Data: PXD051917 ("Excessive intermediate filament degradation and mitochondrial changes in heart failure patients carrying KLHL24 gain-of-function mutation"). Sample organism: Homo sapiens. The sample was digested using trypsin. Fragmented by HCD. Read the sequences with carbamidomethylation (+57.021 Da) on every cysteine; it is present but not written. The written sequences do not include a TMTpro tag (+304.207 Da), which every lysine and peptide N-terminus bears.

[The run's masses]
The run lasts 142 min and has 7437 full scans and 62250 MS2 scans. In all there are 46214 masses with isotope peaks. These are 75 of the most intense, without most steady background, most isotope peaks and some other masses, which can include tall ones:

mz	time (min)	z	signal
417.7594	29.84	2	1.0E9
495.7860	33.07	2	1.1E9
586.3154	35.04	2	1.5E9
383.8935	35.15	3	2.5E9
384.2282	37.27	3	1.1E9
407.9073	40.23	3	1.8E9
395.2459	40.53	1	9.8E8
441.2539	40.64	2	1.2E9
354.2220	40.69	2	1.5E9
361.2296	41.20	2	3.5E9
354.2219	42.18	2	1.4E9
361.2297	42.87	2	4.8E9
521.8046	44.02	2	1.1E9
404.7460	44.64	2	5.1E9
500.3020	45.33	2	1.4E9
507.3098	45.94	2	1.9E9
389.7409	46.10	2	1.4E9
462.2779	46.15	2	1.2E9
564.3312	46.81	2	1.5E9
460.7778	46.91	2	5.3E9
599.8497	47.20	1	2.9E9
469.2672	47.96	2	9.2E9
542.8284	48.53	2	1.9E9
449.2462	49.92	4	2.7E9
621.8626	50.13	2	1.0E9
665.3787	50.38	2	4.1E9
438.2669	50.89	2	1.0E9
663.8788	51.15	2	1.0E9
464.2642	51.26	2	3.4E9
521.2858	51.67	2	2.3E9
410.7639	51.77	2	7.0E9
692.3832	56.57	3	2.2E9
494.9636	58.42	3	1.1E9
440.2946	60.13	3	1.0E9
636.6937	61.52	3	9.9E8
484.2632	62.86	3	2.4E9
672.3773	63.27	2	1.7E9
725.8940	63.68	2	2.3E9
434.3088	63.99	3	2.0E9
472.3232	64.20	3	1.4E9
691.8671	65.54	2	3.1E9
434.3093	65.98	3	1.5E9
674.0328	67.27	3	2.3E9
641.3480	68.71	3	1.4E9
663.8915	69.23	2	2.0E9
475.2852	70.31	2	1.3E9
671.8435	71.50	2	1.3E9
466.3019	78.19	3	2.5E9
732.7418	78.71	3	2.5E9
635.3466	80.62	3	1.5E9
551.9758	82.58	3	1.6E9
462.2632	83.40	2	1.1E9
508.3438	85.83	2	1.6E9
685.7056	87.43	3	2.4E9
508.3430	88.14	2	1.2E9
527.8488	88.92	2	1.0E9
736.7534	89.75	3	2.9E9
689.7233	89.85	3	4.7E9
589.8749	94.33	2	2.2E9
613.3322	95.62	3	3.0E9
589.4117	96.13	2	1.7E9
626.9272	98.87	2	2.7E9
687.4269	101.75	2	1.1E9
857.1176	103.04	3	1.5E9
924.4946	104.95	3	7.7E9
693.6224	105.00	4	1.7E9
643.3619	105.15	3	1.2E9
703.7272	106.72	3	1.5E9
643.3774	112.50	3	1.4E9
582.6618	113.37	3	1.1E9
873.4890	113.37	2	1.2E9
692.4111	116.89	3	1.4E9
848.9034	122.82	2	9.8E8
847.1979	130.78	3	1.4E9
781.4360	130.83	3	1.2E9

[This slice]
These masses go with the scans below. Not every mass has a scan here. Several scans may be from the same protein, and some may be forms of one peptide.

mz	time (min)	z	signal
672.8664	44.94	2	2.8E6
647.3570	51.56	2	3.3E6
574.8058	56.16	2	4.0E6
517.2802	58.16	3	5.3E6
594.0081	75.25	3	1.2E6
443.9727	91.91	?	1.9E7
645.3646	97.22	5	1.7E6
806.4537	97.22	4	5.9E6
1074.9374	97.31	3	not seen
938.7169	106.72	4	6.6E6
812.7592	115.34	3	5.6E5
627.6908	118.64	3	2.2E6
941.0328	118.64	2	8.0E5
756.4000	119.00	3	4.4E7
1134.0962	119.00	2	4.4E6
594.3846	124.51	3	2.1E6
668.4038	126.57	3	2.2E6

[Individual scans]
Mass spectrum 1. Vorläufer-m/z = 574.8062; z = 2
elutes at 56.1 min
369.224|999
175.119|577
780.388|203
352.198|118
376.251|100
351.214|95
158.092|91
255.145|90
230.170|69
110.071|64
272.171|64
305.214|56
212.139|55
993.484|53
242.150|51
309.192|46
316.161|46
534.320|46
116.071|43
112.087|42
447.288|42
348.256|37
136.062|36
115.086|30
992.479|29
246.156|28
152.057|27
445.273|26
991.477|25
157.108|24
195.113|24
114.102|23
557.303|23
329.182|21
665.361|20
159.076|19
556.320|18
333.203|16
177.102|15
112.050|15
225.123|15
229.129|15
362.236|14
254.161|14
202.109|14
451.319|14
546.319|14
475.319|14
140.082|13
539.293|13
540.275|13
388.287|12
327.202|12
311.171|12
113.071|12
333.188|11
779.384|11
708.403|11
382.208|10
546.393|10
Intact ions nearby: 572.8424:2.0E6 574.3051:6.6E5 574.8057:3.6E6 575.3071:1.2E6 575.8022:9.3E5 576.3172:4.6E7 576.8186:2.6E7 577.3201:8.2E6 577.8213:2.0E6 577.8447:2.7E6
Match: AASMDPPR - 0.99
Protein: Inverted formin-2 (INF2, Q27J81)
Peak labels:
112.087 → immonium R-NH3
157.108 → y1-H2O
158.092 → y1-NH3
159.076 → int(AS)
175.119 → y1
195.113 → int(PP)
254.161 → y2-H2O
255.145 → y2-NH3
272.171 → y2
305.214 → tag ion
348.256 → a1
351.214 → y3-H2O
352.198 → y3-NH3
369.224 → y3
376.251 → b1
447.288 → b2
534.320 → b3
665.361 → b4
780.388 → b5

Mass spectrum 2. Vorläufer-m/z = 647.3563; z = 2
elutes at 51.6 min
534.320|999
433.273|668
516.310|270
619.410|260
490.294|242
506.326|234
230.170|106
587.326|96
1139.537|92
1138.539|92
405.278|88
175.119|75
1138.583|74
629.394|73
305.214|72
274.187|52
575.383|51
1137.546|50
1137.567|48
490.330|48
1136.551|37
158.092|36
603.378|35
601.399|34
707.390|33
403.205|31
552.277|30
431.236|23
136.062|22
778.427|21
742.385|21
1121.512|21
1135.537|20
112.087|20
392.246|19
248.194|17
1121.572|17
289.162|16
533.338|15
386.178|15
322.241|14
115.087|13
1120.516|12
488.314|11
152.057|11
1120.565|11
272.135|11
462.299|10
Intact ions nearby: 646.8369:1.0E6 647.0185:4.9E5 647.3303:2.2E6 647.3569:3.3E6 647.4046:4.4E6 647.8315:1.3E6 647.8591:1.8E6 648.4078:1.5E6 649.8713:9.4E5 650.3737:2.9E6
Match: STVDAVQGGR - 0.90
Protein: E3 ubiquitin-protein ligase RNF31 (RNF31, Q96EP0)
Peak labels:
112.087 → immonium R-NH3
158.092 → y1-NH3
175.119 → y1
272.135 → y3-NH3
289.162 → y3
305.214 → tag ion
392.246 → b1
587.326 → y6
707.390 → b4
778.427 → b5

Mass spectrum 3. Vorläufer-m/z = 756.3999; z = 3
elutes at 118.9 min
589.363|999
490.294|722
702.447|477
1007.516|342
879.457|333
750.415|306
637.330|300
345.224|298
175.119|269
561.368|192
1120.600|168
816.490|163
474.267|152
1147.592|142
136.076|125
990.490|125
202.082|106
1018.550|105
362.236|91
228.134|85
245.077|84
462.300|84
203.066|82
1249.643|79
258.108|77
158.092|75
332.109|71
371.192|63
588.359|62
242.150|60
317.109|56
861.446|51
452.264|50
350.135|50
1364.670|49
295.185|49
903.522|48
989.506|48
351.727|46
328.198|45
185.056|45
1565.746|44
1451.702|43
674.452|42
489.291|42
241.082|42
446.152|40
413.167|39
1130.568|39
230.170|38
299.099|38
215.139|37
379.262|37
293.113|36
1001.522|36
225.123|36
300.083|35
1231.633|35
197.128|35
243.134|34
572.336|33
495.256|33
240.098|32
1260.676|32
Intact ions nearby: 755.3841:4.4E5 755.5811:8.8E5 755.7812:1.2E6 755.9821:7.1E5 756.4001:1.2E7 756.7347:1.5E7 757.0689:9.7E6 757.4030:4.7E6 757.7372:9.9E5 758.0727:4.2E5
Match: GQVLNSDELQELYEGLR - 0.99
Protein: Pyridoxal kinase (PDXK, O00764)
Peak labels:
136.076 → immonium Y
158.092 → y1-NH3
175.119 → y1
185.056 → int(SD-H2O)
202.082 → int(NS)
203.066 → int(SD)
215.139 → int(EL-CO)
225.123 → int(EL-H2O)
228.134 → int(QV)
240.098 → int(QE-H2O)
242.150 → int(LQ)
243.134 → int(EL)
245.077 → int(DE)
258.108 → int(QE)
293.113 → int(YE)
299.099 → int(NSD-H2O)
317.109 → int(NSD)
328.198 → y3-NH3
332.109 → int(SDE)
345.224 → y3
350.135 → int(YEG)
362.236 → b1
371.192 → int(ELQ)
446.152 → int(NSDE)
462.300 → a2
474.267 → y4
490.294 → b2
495.256 → y8-H2O^2
561.368 → a3
572.336 → b3-NH3
589.363 → b3
637.330 → y5
674.452 → a4
702.447 → b4
750.415 → y6
816.490 → b5
861.446 → y7-H2O
879.457 → y7
903.522 → b6
989.506 → y8-H2O
990.490 → y8-NH3
1001.522 → b7-NH3
1007.516 → y8
1018.550 → b7
1120.600 → y9
1130.568 → b8-NH3
1147.592 → b8
1231.633 → y10-H2O
1249.643 → y10
1260.676 → b9
1364.670 → y11
1451.702 → y12
1565.746 → y13

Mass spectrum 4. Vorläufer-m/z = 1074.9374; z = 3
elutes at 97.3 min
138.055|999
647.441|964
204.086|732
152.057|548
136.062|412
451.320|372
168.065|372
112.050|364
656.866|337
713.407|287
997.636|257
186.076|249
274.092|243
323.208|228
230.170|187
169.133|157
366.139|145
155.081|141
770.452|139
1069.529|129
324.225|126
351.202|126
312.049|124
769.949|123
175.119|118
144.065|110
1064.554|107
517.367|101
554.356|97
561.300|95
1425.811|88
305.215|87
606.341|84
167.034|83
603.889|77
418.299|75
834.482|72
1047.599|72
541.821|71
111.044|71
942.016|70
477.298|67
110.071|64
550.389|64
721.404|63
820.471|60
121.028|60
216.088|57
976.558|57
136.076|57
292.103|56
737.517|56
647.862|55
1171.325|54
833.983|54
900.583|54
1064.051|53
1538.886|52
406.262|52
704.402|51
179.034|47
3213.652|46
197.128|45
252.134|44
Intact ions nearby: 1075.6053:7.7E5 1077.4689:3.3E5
Match: KESEETIIQTDEDVPGPVPVK - 0.99
Protein: Receptor-type tyrosine-protein phosphatase kappa (PTPRK, Q15262)
Peak labels:
252.134 → int(PGP)
305.215 → tag ion
324.225 → y3^2
351.202 → int(VPGP)
451.320 → y1
477.298 → b3^2
541.821 → b4^2
550.389 → y2
606.341 → b5^2
647.441 → y3
647.862 → b6-H2O^2
656.866 → b6^2
704.402 → b7-H2O^2
713.407 → b7^2
737.517 → b1
769.949 → b8^2
770.452 → b8^2 M+1
833.983 → b9^2
834.482 → b9^2 M+1
900.583 → y6
942.016 → b11^2
997.636 → y7
1064.051 → b13^2
1064.554 → b13^2 M+1
1425.811 → b7
1538.886 → b8

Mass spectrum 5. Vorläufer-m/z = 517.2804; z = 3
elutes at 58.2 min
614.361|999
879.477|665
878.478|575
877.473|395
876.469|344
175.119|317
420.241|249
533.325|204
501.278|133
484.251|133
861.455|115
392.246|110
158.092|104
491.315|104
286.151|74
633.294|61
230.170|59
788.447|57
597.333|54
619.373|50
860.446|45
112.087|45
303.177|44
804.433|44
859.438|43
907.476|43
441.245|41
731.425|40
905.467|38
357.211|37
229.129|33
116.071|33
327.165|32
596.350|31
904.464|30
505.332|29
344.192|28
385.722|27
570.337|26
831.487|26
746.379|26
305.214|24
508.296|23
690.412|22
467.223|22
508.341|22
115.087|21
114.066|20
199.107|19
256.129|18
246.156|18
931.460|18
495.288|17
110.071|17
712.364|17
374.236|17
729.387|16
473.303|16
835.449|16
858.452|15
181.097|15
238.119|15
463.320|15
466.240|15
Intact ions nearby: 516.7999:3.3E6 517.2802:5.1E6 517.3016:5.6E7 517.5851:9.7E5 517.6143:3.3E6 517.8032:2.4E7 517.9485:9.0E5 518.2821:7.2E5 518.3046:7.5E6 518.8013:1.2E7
Match: SVQANLDQSQR - 0.99
Protein: Inverted formin-2 (INF2, Q27J81)
Peak labels:
112.087 → immonium R-NH3
158.092 → y1-NH3
175.119 → y1
286.151 → y2-NH3
303.177 → y2
305.214 → tag ion
392.246 → b1
463.320 → a2
473.303 → b2-H2O
491.315 → b2
619.373 → b3
633.294 → y5
690.412 → b4
746.379 → y6
931.460 → y8

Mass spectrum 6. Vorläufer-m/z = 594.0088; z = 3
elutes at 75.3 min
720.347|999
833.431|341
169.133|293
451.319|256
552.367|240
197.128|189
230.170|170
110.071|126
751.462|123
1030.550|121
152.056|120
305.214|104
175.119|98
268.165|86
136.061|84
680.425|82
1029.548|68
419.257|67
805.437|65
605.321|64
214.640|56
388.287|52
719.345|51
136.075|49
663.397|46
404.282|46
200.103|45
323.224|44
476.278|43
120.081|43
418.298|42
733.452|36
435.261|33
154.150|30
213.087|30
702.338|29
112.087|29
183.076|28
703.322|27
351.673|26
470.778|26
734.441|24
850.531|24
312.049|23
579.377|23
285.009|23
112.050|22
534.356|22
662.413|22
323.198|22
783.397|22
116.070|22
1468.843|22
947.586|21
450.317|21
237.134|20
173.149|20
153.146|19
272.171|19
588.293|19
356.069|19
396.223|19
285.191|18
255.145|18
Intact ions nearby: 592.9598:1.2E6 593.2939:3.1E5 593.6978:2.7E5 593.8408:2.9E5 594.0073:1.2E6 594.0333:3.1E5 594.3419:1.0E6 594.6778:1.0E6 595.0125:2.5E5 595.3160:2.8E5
Match: NGEDIPVAQTK - 0.99
Protein: Receptor-type tyrosine-protein phosphatase kappa (PTPRK, Q15262)
Peak labels:
169.133 → int(PV-CO)
197.128 → int(PV)
200.103 → int(AQ)
268.165 → int(PVA)
305.214 → tag ion
396.223 → int(PVAQ)
419.257 → b1
451.319 → y1
476.278 → b2
534.356 → y2-H2O
552.367 → y2
588.293 → b3-NH3
605.321 → b3
662.413 → y3-H2O
663.397 → y3-NH3
680.425 → y3
702.338 → b4-H2O
703.322 → b4-NH3
720.347 → b4
733.452 → y4-H2O
734.441 → y4-NH3
751.462 → y4
805.437 → a5
833.431 → b5
850.531 → y5
947.586 → y6
1029.548 → b7

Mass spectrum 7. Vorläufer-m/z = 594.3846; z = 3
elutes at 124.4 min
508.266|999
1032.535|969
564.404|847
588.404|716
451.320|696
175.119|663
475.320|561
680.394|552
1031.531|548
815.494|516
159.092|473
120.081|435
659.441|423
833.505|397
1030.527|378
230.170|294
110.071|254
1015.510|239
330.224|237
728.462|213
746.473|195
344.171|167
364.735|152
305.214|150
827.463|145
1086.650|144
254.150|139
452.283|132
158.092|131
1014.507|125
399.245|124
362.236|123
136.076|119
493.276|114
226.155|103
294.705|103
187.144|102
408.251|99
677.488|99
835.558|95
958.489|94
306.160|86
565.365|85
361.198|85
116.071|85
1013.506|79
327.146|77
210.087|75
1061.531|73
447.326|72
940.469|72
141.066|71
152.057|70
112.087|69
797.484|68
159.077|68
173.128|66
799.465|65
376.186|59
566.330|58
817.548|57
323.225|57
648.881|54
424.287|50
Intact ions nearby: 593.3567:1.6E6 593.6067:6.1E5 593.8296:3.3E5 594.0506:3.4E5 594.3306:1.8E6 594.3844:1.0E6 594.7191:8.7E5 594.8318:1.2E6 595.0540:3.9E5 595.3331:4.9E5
Match: GIIASSIGTILK - 0.99
Protein: CTP synthase 2 (CTPS2, Q9NRF8)
Peak labels:
305.214 → tag ion
362.236 → b1
447.326 → a2
451.320 → y1
475.320 → b2
564.404 → y2
588.404 → b3
659.441 → b4
677.488 → y3
728.462 → b5-H2O
746.473 → b5
815.494 → b6-H2O
817.548 → y5-H2O
833.505 → b6
835.558 → y5
1086.650 → b9-H2O

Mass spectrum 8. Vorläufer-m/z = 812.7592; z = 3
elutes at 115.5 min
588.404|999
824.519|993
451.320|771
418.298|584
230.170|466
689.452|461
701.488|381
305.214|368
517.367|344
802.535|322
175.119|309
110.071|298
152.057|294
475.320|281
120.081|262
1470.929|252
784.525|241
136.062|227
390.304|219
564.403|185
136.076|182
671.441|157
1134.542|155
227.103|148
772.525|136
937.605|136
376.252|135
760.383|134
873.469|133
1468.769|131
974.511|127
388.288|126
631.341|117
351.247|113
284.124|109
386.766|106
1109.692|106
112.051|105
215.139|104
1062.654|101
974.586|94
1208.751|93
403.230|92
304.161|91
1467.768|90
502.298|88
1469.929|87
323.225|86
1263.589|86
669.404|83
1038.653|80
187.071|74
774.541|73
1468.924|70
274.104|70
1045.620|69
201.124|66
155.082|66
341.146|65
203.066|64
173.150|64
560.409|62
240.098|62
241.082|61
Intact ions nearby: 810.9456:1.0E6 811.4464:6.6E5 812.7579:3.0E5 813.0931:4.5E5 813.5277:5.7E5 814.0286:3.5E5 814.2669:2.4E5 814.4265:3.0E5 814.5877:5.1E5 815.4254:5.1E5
Match: AVLLASDAQECTLEEVVER - 0.99
Protein: Inverted formin-2 (INF2, Q27J81)
Peak labels:
175.119 → y1
274.104 → int(ASD)
304.161 → y2
305.214 → tag ion
376.252 → b1
403.230 → y3
475.320 → b2
502.298 → y4
560.409 → a3
588.404 → b3
631.341 → y5
701.488 → b4
760.383 → y6
772.525 → b5
873.469 → y7
974.511 → y8
974.586 → b7
1045.620 → b8
1134.542 → y9
1263.589 → y10
Likely interfering peptide: IVATLPYIK/2 at m/z 813.53, with y1 451.320, b2 517.367, y2 564.403, b4 689.452, b5 802.535, y4 824.519, y5 937.605, y6 1038.653, b7 1062.654, y7 1109.692, y8 1208.751

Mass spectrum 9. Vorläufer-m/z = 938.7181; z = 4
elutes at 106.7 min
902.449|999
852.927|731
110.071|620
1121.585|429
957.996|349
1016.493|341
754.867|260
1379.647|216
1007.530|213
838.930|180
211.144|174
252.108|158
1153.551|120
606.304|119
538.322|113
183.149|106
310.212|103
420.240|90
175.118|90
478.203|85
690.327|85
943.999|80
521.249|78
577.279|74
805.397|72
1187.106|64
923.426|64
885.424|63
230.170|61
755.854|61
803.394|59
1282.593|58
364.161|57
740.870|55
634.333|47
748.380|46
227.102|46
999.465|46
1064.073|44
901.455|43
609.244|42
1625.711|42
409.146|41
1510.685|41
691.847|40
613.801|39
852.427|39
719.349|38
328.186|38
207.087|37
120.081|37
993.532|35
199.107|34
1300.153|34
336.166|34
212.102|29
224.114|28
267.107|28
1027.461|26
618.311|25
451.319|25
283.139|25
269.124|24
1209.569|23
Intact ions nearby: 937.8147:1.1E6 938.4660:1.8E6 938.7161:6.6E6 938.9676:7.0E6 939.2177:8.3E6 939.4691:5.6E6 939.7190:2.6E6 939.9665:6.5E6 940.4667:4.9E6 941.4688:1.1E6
Match: DADSTEFRPNAPVPLVIDMPEHNPGNLGGTMR - 0.99
Protein: CTP synthase 2 (CTPS2, Q9NRF8)
Peak labels:
110.071 → immonium H
120.081 → immonium F
175.118 → y1
183.149 → int(PL-CO)
199.107 → int(PE-CO)
211.144 → int(PL)
212.102 → int(PN)
224.114 → int(HN-CO)
227.102 → int(PE)
252.108 → int(HN)
267.107 → int(EH)
269.124 → int(NPG)
283.139 → int(PNA)
310.212 → int(VPL)
328.186 → int(VID)
364.161 → int(PEH)
420.240 → b1
478.203 → int(PEHN)
521.249 → y5
538.322 → int(PLVID)
577.279 → y11^2
606.304 → b3
613.801 → b8^2
634.333 → y6
690.327 → y13^2
719.349 → b10^2
748.380 → y7
754.867 → b11^2
755.854 → y14^2
803.394 → b12^2
805.397 → y8
852.927 → b13^2
885.424 → y9-NH3
901.455 → b14^2
902.449 → y9
923.426 → b6
957.996 → b15^2
999.465 → y10-NH3
1007.530 → b16^2
1016.493 → y10
1064.073 → b17^2
1121.585 → b18^2
1153.551 → y11
1187.106 → b19^2
1209.569 → b8-NH3
1282.593 → y12
1300.153 → b21^2
1379.647 → y13
1510.685 → y14
1625.711 → y15

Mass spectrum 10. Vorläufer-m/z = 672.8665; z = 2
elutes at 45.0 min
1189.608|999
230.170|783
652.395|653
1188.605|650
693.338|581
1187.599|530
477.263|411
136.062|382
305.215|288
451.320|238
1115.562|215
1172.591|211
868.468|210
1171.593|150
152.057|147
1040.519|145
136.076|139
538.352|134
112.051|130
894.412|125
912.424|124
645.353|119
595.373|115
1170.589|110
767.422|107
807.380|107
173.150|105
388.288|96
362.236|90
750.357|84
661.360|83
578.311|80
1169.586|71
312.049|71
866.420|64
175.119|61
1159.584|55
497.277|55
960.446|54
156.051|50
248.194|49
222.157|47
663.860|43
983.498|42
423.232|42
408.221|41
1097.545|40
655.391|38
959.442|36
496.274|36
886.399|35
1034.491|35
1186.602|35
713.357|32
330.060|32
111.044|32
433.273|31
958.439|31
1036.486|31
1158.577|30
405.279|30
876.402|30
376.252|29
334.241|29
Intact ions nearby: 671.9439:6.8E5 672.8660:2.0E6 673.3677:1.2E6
Match: GDTDGGSK - 0.99
Protein: Inverted formin-2 (INF2, Q27J81)
Peak labels:
305.215 → tag ion
334.241 → a1
362.236 → b1
451.320 → y1
477.263 → b2
538.352 → y2
578.311 → b3
595.373 → y3
652.395 → y4
663.860 → parent-H2O^2
693.338 → b4
750.357 → b5
767.422 → y5
807.380 → b6
866.420 → a7
868.468 → y6
876.402 → b7-H2O
894.412 → b7
983.498 → y7

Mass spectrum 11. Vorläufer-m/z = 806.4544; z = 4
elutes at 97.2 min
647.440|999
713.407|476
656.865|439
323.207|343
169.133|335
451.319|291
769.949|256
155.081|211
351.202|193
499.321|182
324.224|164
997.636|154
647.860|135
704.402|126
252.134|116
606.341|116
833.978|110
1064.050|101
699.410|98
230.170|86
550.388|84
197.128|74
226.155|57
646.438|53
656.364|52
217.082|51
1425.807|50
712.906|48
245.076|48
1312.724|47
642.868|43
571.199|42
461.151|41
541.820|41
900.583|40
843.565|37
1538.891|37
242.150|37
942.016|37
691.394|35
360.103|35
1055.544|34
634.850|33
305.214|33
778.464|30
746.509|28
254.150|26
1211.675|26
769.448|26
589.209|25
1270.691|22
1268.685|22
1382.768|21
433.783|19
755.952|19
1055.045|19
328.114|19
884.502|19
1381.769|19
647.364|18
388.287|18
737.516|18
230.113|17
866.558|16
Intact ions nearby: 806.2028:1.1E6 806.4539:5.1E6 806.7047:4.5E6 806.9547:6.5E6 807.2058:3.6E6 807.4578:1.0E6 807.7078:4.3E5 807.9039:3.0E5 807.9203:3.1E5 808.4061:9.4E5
Same neutral mass as scan 4, in a different charge state and at about the same time. Recurring here: that scan's b11^2, b13^2, y1, y2, y3, y3^2, y6 and y7.
Match: KESEETIIQTDEDVPGPVPVK - 0.99
Protein: Receptor-type tyrosine-protein phosphatase kappa (PTPRK, Q15262)
Peak labels:
155.081 → int(PG)
169.133 → int(VP-CO)
197.128 → int(VP)
217.082 → int(ES)
230.113 → int(QT)
242.150 → int(IQ)
245.076 → int(DE)
252.134 → int(PGP)
254.150 → int(VPG)
305.214 → tag ion
324.224 → y3^2
351.202 → int(VPGP)
360.103 → int(DED)
433.783 → b2^2
451.319 → y1
461.151 → int(TDED)
499.321 → y7^2
541.820 → b4^2
550.388 → y2
606.341 → b5^2
647.440 → y3
647.860 → b6-H2O^2
656.865 → b6^2
704.402 → b7-H2O^2
713.407 → b7^2
737.516 → b1
746.509 → y4
769.949 → b8^2
833.978 → b9^2
843.565 → y5
866.558 → b2
884.502 → b10^2
900.583 → y6
942.016 → b11^2
997.636 → y7
1055.045 → b13-H2O^2
1055.544 → b13-NH3^2
1064.050 → b13^2
1211.675 → b5
1312.724 → b6
1425.807 → b7
1538.891 → b8

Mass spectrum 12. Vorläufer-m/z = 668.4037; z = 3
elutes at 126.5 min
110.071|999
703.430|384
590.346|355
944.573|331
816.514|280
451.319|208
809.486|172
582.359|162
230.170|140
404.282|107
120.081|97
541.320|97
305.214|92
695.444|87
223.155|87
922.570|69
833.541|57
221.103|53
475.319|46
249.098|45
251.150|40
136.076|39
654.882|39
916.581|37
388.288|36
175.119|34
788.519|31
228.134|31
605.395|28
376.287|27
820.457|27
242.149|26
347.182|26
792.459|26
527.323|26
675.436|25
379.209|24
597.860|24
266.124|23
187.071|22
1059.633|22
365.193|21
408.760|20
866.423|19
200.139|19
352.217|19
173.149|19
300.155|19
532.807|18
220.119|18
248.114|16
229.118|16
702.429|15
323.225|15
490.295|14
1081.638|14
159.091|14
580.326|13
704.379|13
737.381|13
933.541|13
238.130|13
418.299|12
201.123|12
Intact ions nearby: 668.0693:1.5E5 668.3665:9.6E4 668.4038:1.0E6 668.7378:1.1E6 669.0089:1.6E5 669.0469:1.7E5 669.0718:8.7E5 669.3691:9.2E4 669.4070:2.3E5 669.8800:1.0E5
Match: VADLLQHINLMK - 0.99
Protein: Receptor-type tyrosine-protein phosphatase kappa (PTPRK, Q15262)
Peak labels:
110.071 → immonium H
187.071 → int(AD)
200.139 → int(IN-CO)
201.123 → int(DL-CO)
223.155 → int(HI-CO)
228.134 → int(IN)
229.118 → int(DL)
238.130 → int(QH-CO)
242.149 → int(LQ)
251.150 → int(HI)
266.124 → int(QH)
300.155 → int(ADL)
305.214 → tag ion
365.193 → int(HIN)
376.287 → a1
379.209 → int(LQH)
404.282 → b1
451.319 → y1
475.319 → b2
532.807 → b7-NH3^2
541.320 → b7^2
582.359 → y2
590.346 → b3
597.860 → b8^2
654.882 → b9^2
675.436 → a4
695.444 → y3
703.430 → b4
788.519 → a5
792.459 → y4-NH3
809.486 → y4
816.514 → b5
916.581 → a6
922.570 → y5
944.573 → b6
1059.633 → y6
1081.638 → b7

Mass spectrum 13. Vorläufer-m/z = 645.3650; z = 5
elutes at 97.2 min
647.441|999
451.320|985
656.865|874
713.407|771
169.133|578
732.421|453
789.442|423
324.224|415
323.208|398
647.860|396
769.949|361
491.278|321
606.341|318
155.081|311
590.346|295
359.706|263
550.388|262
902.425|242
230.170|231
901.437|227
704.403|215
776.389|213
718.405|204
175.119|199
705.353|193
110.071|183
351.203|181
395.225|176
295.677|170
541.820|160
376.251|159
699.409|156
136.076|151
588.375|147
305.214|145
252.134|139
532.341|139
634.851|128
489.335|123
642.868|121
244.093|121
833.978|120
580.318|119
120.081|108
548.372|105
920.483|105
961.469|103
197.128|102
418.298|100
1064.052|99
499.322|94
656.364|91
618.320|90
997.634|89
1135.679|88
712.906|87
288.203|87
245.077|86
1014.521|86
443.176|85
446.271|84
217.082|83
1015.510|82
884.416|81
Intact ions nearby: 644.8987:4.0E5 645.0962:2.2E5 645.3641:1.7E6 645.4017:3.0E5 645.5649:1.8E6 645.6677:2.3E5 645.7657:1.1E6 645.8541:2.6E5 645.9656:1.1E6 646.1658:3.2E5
Same neutral mass as scan 11, at another charge and at about the same time. The peaks in common include that scan's b9^2, b13^2, y1, y2, y3, y3^2, y7 and y7^2.
Match: KESEETIIQTDEDVPGPVPVK - 0.99
Protein: Receptor-type tyrosine-protein phosphatase kappa (PTPRK, Q15262)
Peak labels:
155.081 → int(PG)
169.133 → int(VP-CO)
197.128 → int(VP)
217.082 → int(ES)
245.077 → int(DE)
252.134 → int(PGP)
305.214 → tag ion
324.224 → y3^2
351.203 → int(VPGP)
451.320 → y1
499.322 → y7^2
541.820 → b4^2
550.388 → y2
606.341 → b5^2
647.441 → y3
647.860 → b6-H2O^2
656.865 → b6^2
704.403 → b7-H2O^2
713.407 → b7^2
769.949 → b8^2
833.978 → b9^2
997.634 → y7
1064.052 → b13^2

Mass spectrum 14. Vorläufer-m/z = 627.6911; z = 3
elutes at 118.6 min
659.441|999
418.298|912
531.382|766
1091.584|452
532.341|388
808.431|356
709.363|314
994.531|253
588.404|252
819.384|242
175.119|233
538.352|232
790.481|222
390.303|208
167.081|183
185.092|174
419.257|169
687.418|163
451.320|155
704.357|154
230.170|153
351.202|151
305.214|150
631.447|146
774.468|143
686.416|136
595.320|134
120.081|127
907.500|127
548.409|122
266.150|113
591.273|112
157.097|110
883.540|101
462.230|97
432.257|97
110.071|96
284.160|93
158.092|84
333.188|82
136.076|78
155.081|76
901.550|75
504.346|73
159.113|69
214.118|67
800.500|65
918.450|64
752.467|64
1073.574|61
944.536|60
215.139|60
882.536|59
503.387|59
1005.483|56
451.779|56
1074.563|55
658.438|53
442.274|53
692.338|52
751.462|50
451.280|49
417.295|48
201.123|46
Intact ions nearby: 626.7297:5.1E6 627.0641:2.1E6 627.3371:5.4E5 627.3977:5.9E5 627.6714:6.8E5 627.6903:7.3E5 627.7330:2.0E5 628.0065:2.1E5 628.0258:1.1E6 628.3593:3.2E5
Match: LLQMPSVVNYSGLR - 0.99
Protein: Inverted formin-2 (INF2, Q27J81)
Peak labels:
136.076 → immonium Y
157.097 → int(PS-CO)
158.092 → y1-NH3
167.081 → int(PS-H2O)
175.119 → y1
185.092 → int(PS)
214.118 → int(VN)
266.150 → int(PSV-H2O)
284.160 → int(PSV)
305.214 → tag ion
390.303 → a1
418.298 → b1
432.257 → y4
503.387 → a2
531.382 → b2
595.320 → y5
631.447 → a3
659.441 → b3
692.338 → y6-NH3
709.363 → y6
790.481 → b4
808.431 → y7
907.500 → y8
994.531 → y9
1073.574 → y10-H2O
1074.563 → y10-NH3
1091.584 → y10
Likely interfering peptide: ILGADTSVDLEETGR/3 at m/z 627.34, with y3 333.188, y4 462.230, b3 588.404, y5 591.273, y6 704.357, b5 774.468, y7 819.384, y8 918.450, y9 1005.483

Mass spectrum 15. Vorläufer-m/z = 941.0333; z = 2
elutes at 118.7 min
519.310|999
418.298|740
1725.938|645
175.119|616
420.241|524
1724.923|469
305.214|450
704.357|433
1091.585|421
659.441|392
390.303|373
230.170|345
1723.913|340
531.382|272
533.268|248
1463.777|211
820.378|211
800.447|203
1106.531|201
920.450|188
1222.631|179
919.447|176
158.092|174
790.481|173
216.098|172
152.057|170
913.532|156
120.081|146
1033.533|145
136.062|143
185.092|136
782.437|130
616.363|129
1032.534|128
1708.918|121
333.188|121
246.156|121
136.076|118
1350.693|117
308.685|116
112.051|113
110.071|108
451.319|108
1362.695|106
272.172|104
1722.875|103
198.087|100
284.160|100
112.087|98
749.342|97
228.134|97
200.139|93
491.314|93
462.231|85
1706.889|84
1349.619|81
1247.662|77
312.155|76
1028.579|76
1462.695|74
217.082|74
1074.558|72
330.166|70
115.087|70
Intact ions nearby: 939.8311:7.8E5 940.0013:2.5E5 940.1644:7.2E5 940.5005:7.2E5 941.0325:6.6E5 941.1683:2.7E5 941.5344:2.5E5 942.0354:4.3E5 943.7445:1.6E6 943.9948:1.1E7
The same neutral mass as scan 14, in a different charge state and at about the same time. Shared peaks include that scan's b1, b2, b3, b4, y1 and y10.
Match: LLQMPSVVNYSGLR - 0.90
Protein: Inverted formin-2 (INF2, Q27J81)
Peak labels:
112.087 → immonium R-NH3
136.076 → immonium Y
158.092 → y1-NH3
175.119 → y1
284.160 → int(PSV)
305.214 → tag ion
390.303 → a1
418.298 → b1
531.382 → b2
659.441 → b3
790.481 → b4
1074.558 → y10-NH3
1091.585 → y10
1222.631 → y11
1350.693 → y12
1463.777 → y13
Likely interfering peptide: DVPPSINTTNIDTLLVATDQTER/3 at m/z 939.83, with b2 519.310, y4 533.268, b3 616.363, y6 749.342, b5 800.447, y7 820.378, b6 913.532, y8 919.447, y9 1032.534

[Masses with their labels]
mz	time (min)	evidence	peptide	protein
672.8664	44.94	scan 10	GDTDGGSK	INF2
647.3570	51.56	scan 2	STVDAVQGGR	RNF31
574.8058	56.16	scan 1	AASMDPPR	INF2
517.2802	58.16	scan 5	SVQANLDQSQR	INF2
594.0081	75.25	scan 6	NGEDIPVAQTK	PTPRK
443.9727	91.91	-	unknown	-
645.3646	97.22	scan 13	KESEETIIQTDEDVPGPVPVK	PTPRK
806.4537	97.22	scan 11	KESEETIIQTDEDVPGPVPVK	PTPRK
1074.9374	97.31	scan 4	KESEETIIQTDEDVPGPVPVK	PTPRK
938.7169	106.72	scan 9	DADSTEFRPNAPVPLVIDMPEHNPGNLGGTMR	CTPS2
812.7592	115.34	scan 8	AVLLASDAQECTLEEVVER	INF2
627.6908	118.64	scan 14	LLQMPSVVNYSGLR	INF2
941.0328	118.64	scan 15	LLQMPSVVNYSGLR	INF2
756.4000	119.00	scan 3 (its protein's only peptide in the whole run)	GQVLNSDELQELYEGLR	PDXK (rests on one peptide)
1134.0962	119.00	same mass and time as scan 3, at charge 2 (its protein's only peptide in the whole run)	GQVLNSDELQELYEGLR	PDXK (rests on one peptide)
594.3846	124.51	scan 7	GIIASSIGTILK	CTPS2
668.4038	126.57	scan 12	VADLLQHINLMK	PTPRK

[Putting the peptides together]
- Scans 1, 5, 8, 10, 14 and 15: 5 peptides of Inverted formin-2 (INF2, Q27J81). These scans cover residues 41-54, 322-340, 359-369 and 994-1009 of its 1249 residues.
- Scans 4, 6, 11, 12 and 13: 3 peptides of Receptor-type tyrosine-protein phosphatase kappa (PTPRK, Q15262). These scans cover residues 234-244, 476-496 and 869-880 of its 1439 residues.
- Scans 7 and 9: 2 peptides of CTP synthase 2 (CTPS2, Q9NRF8). These scans cover residues 17-28 and 418-449 of its 586 residues.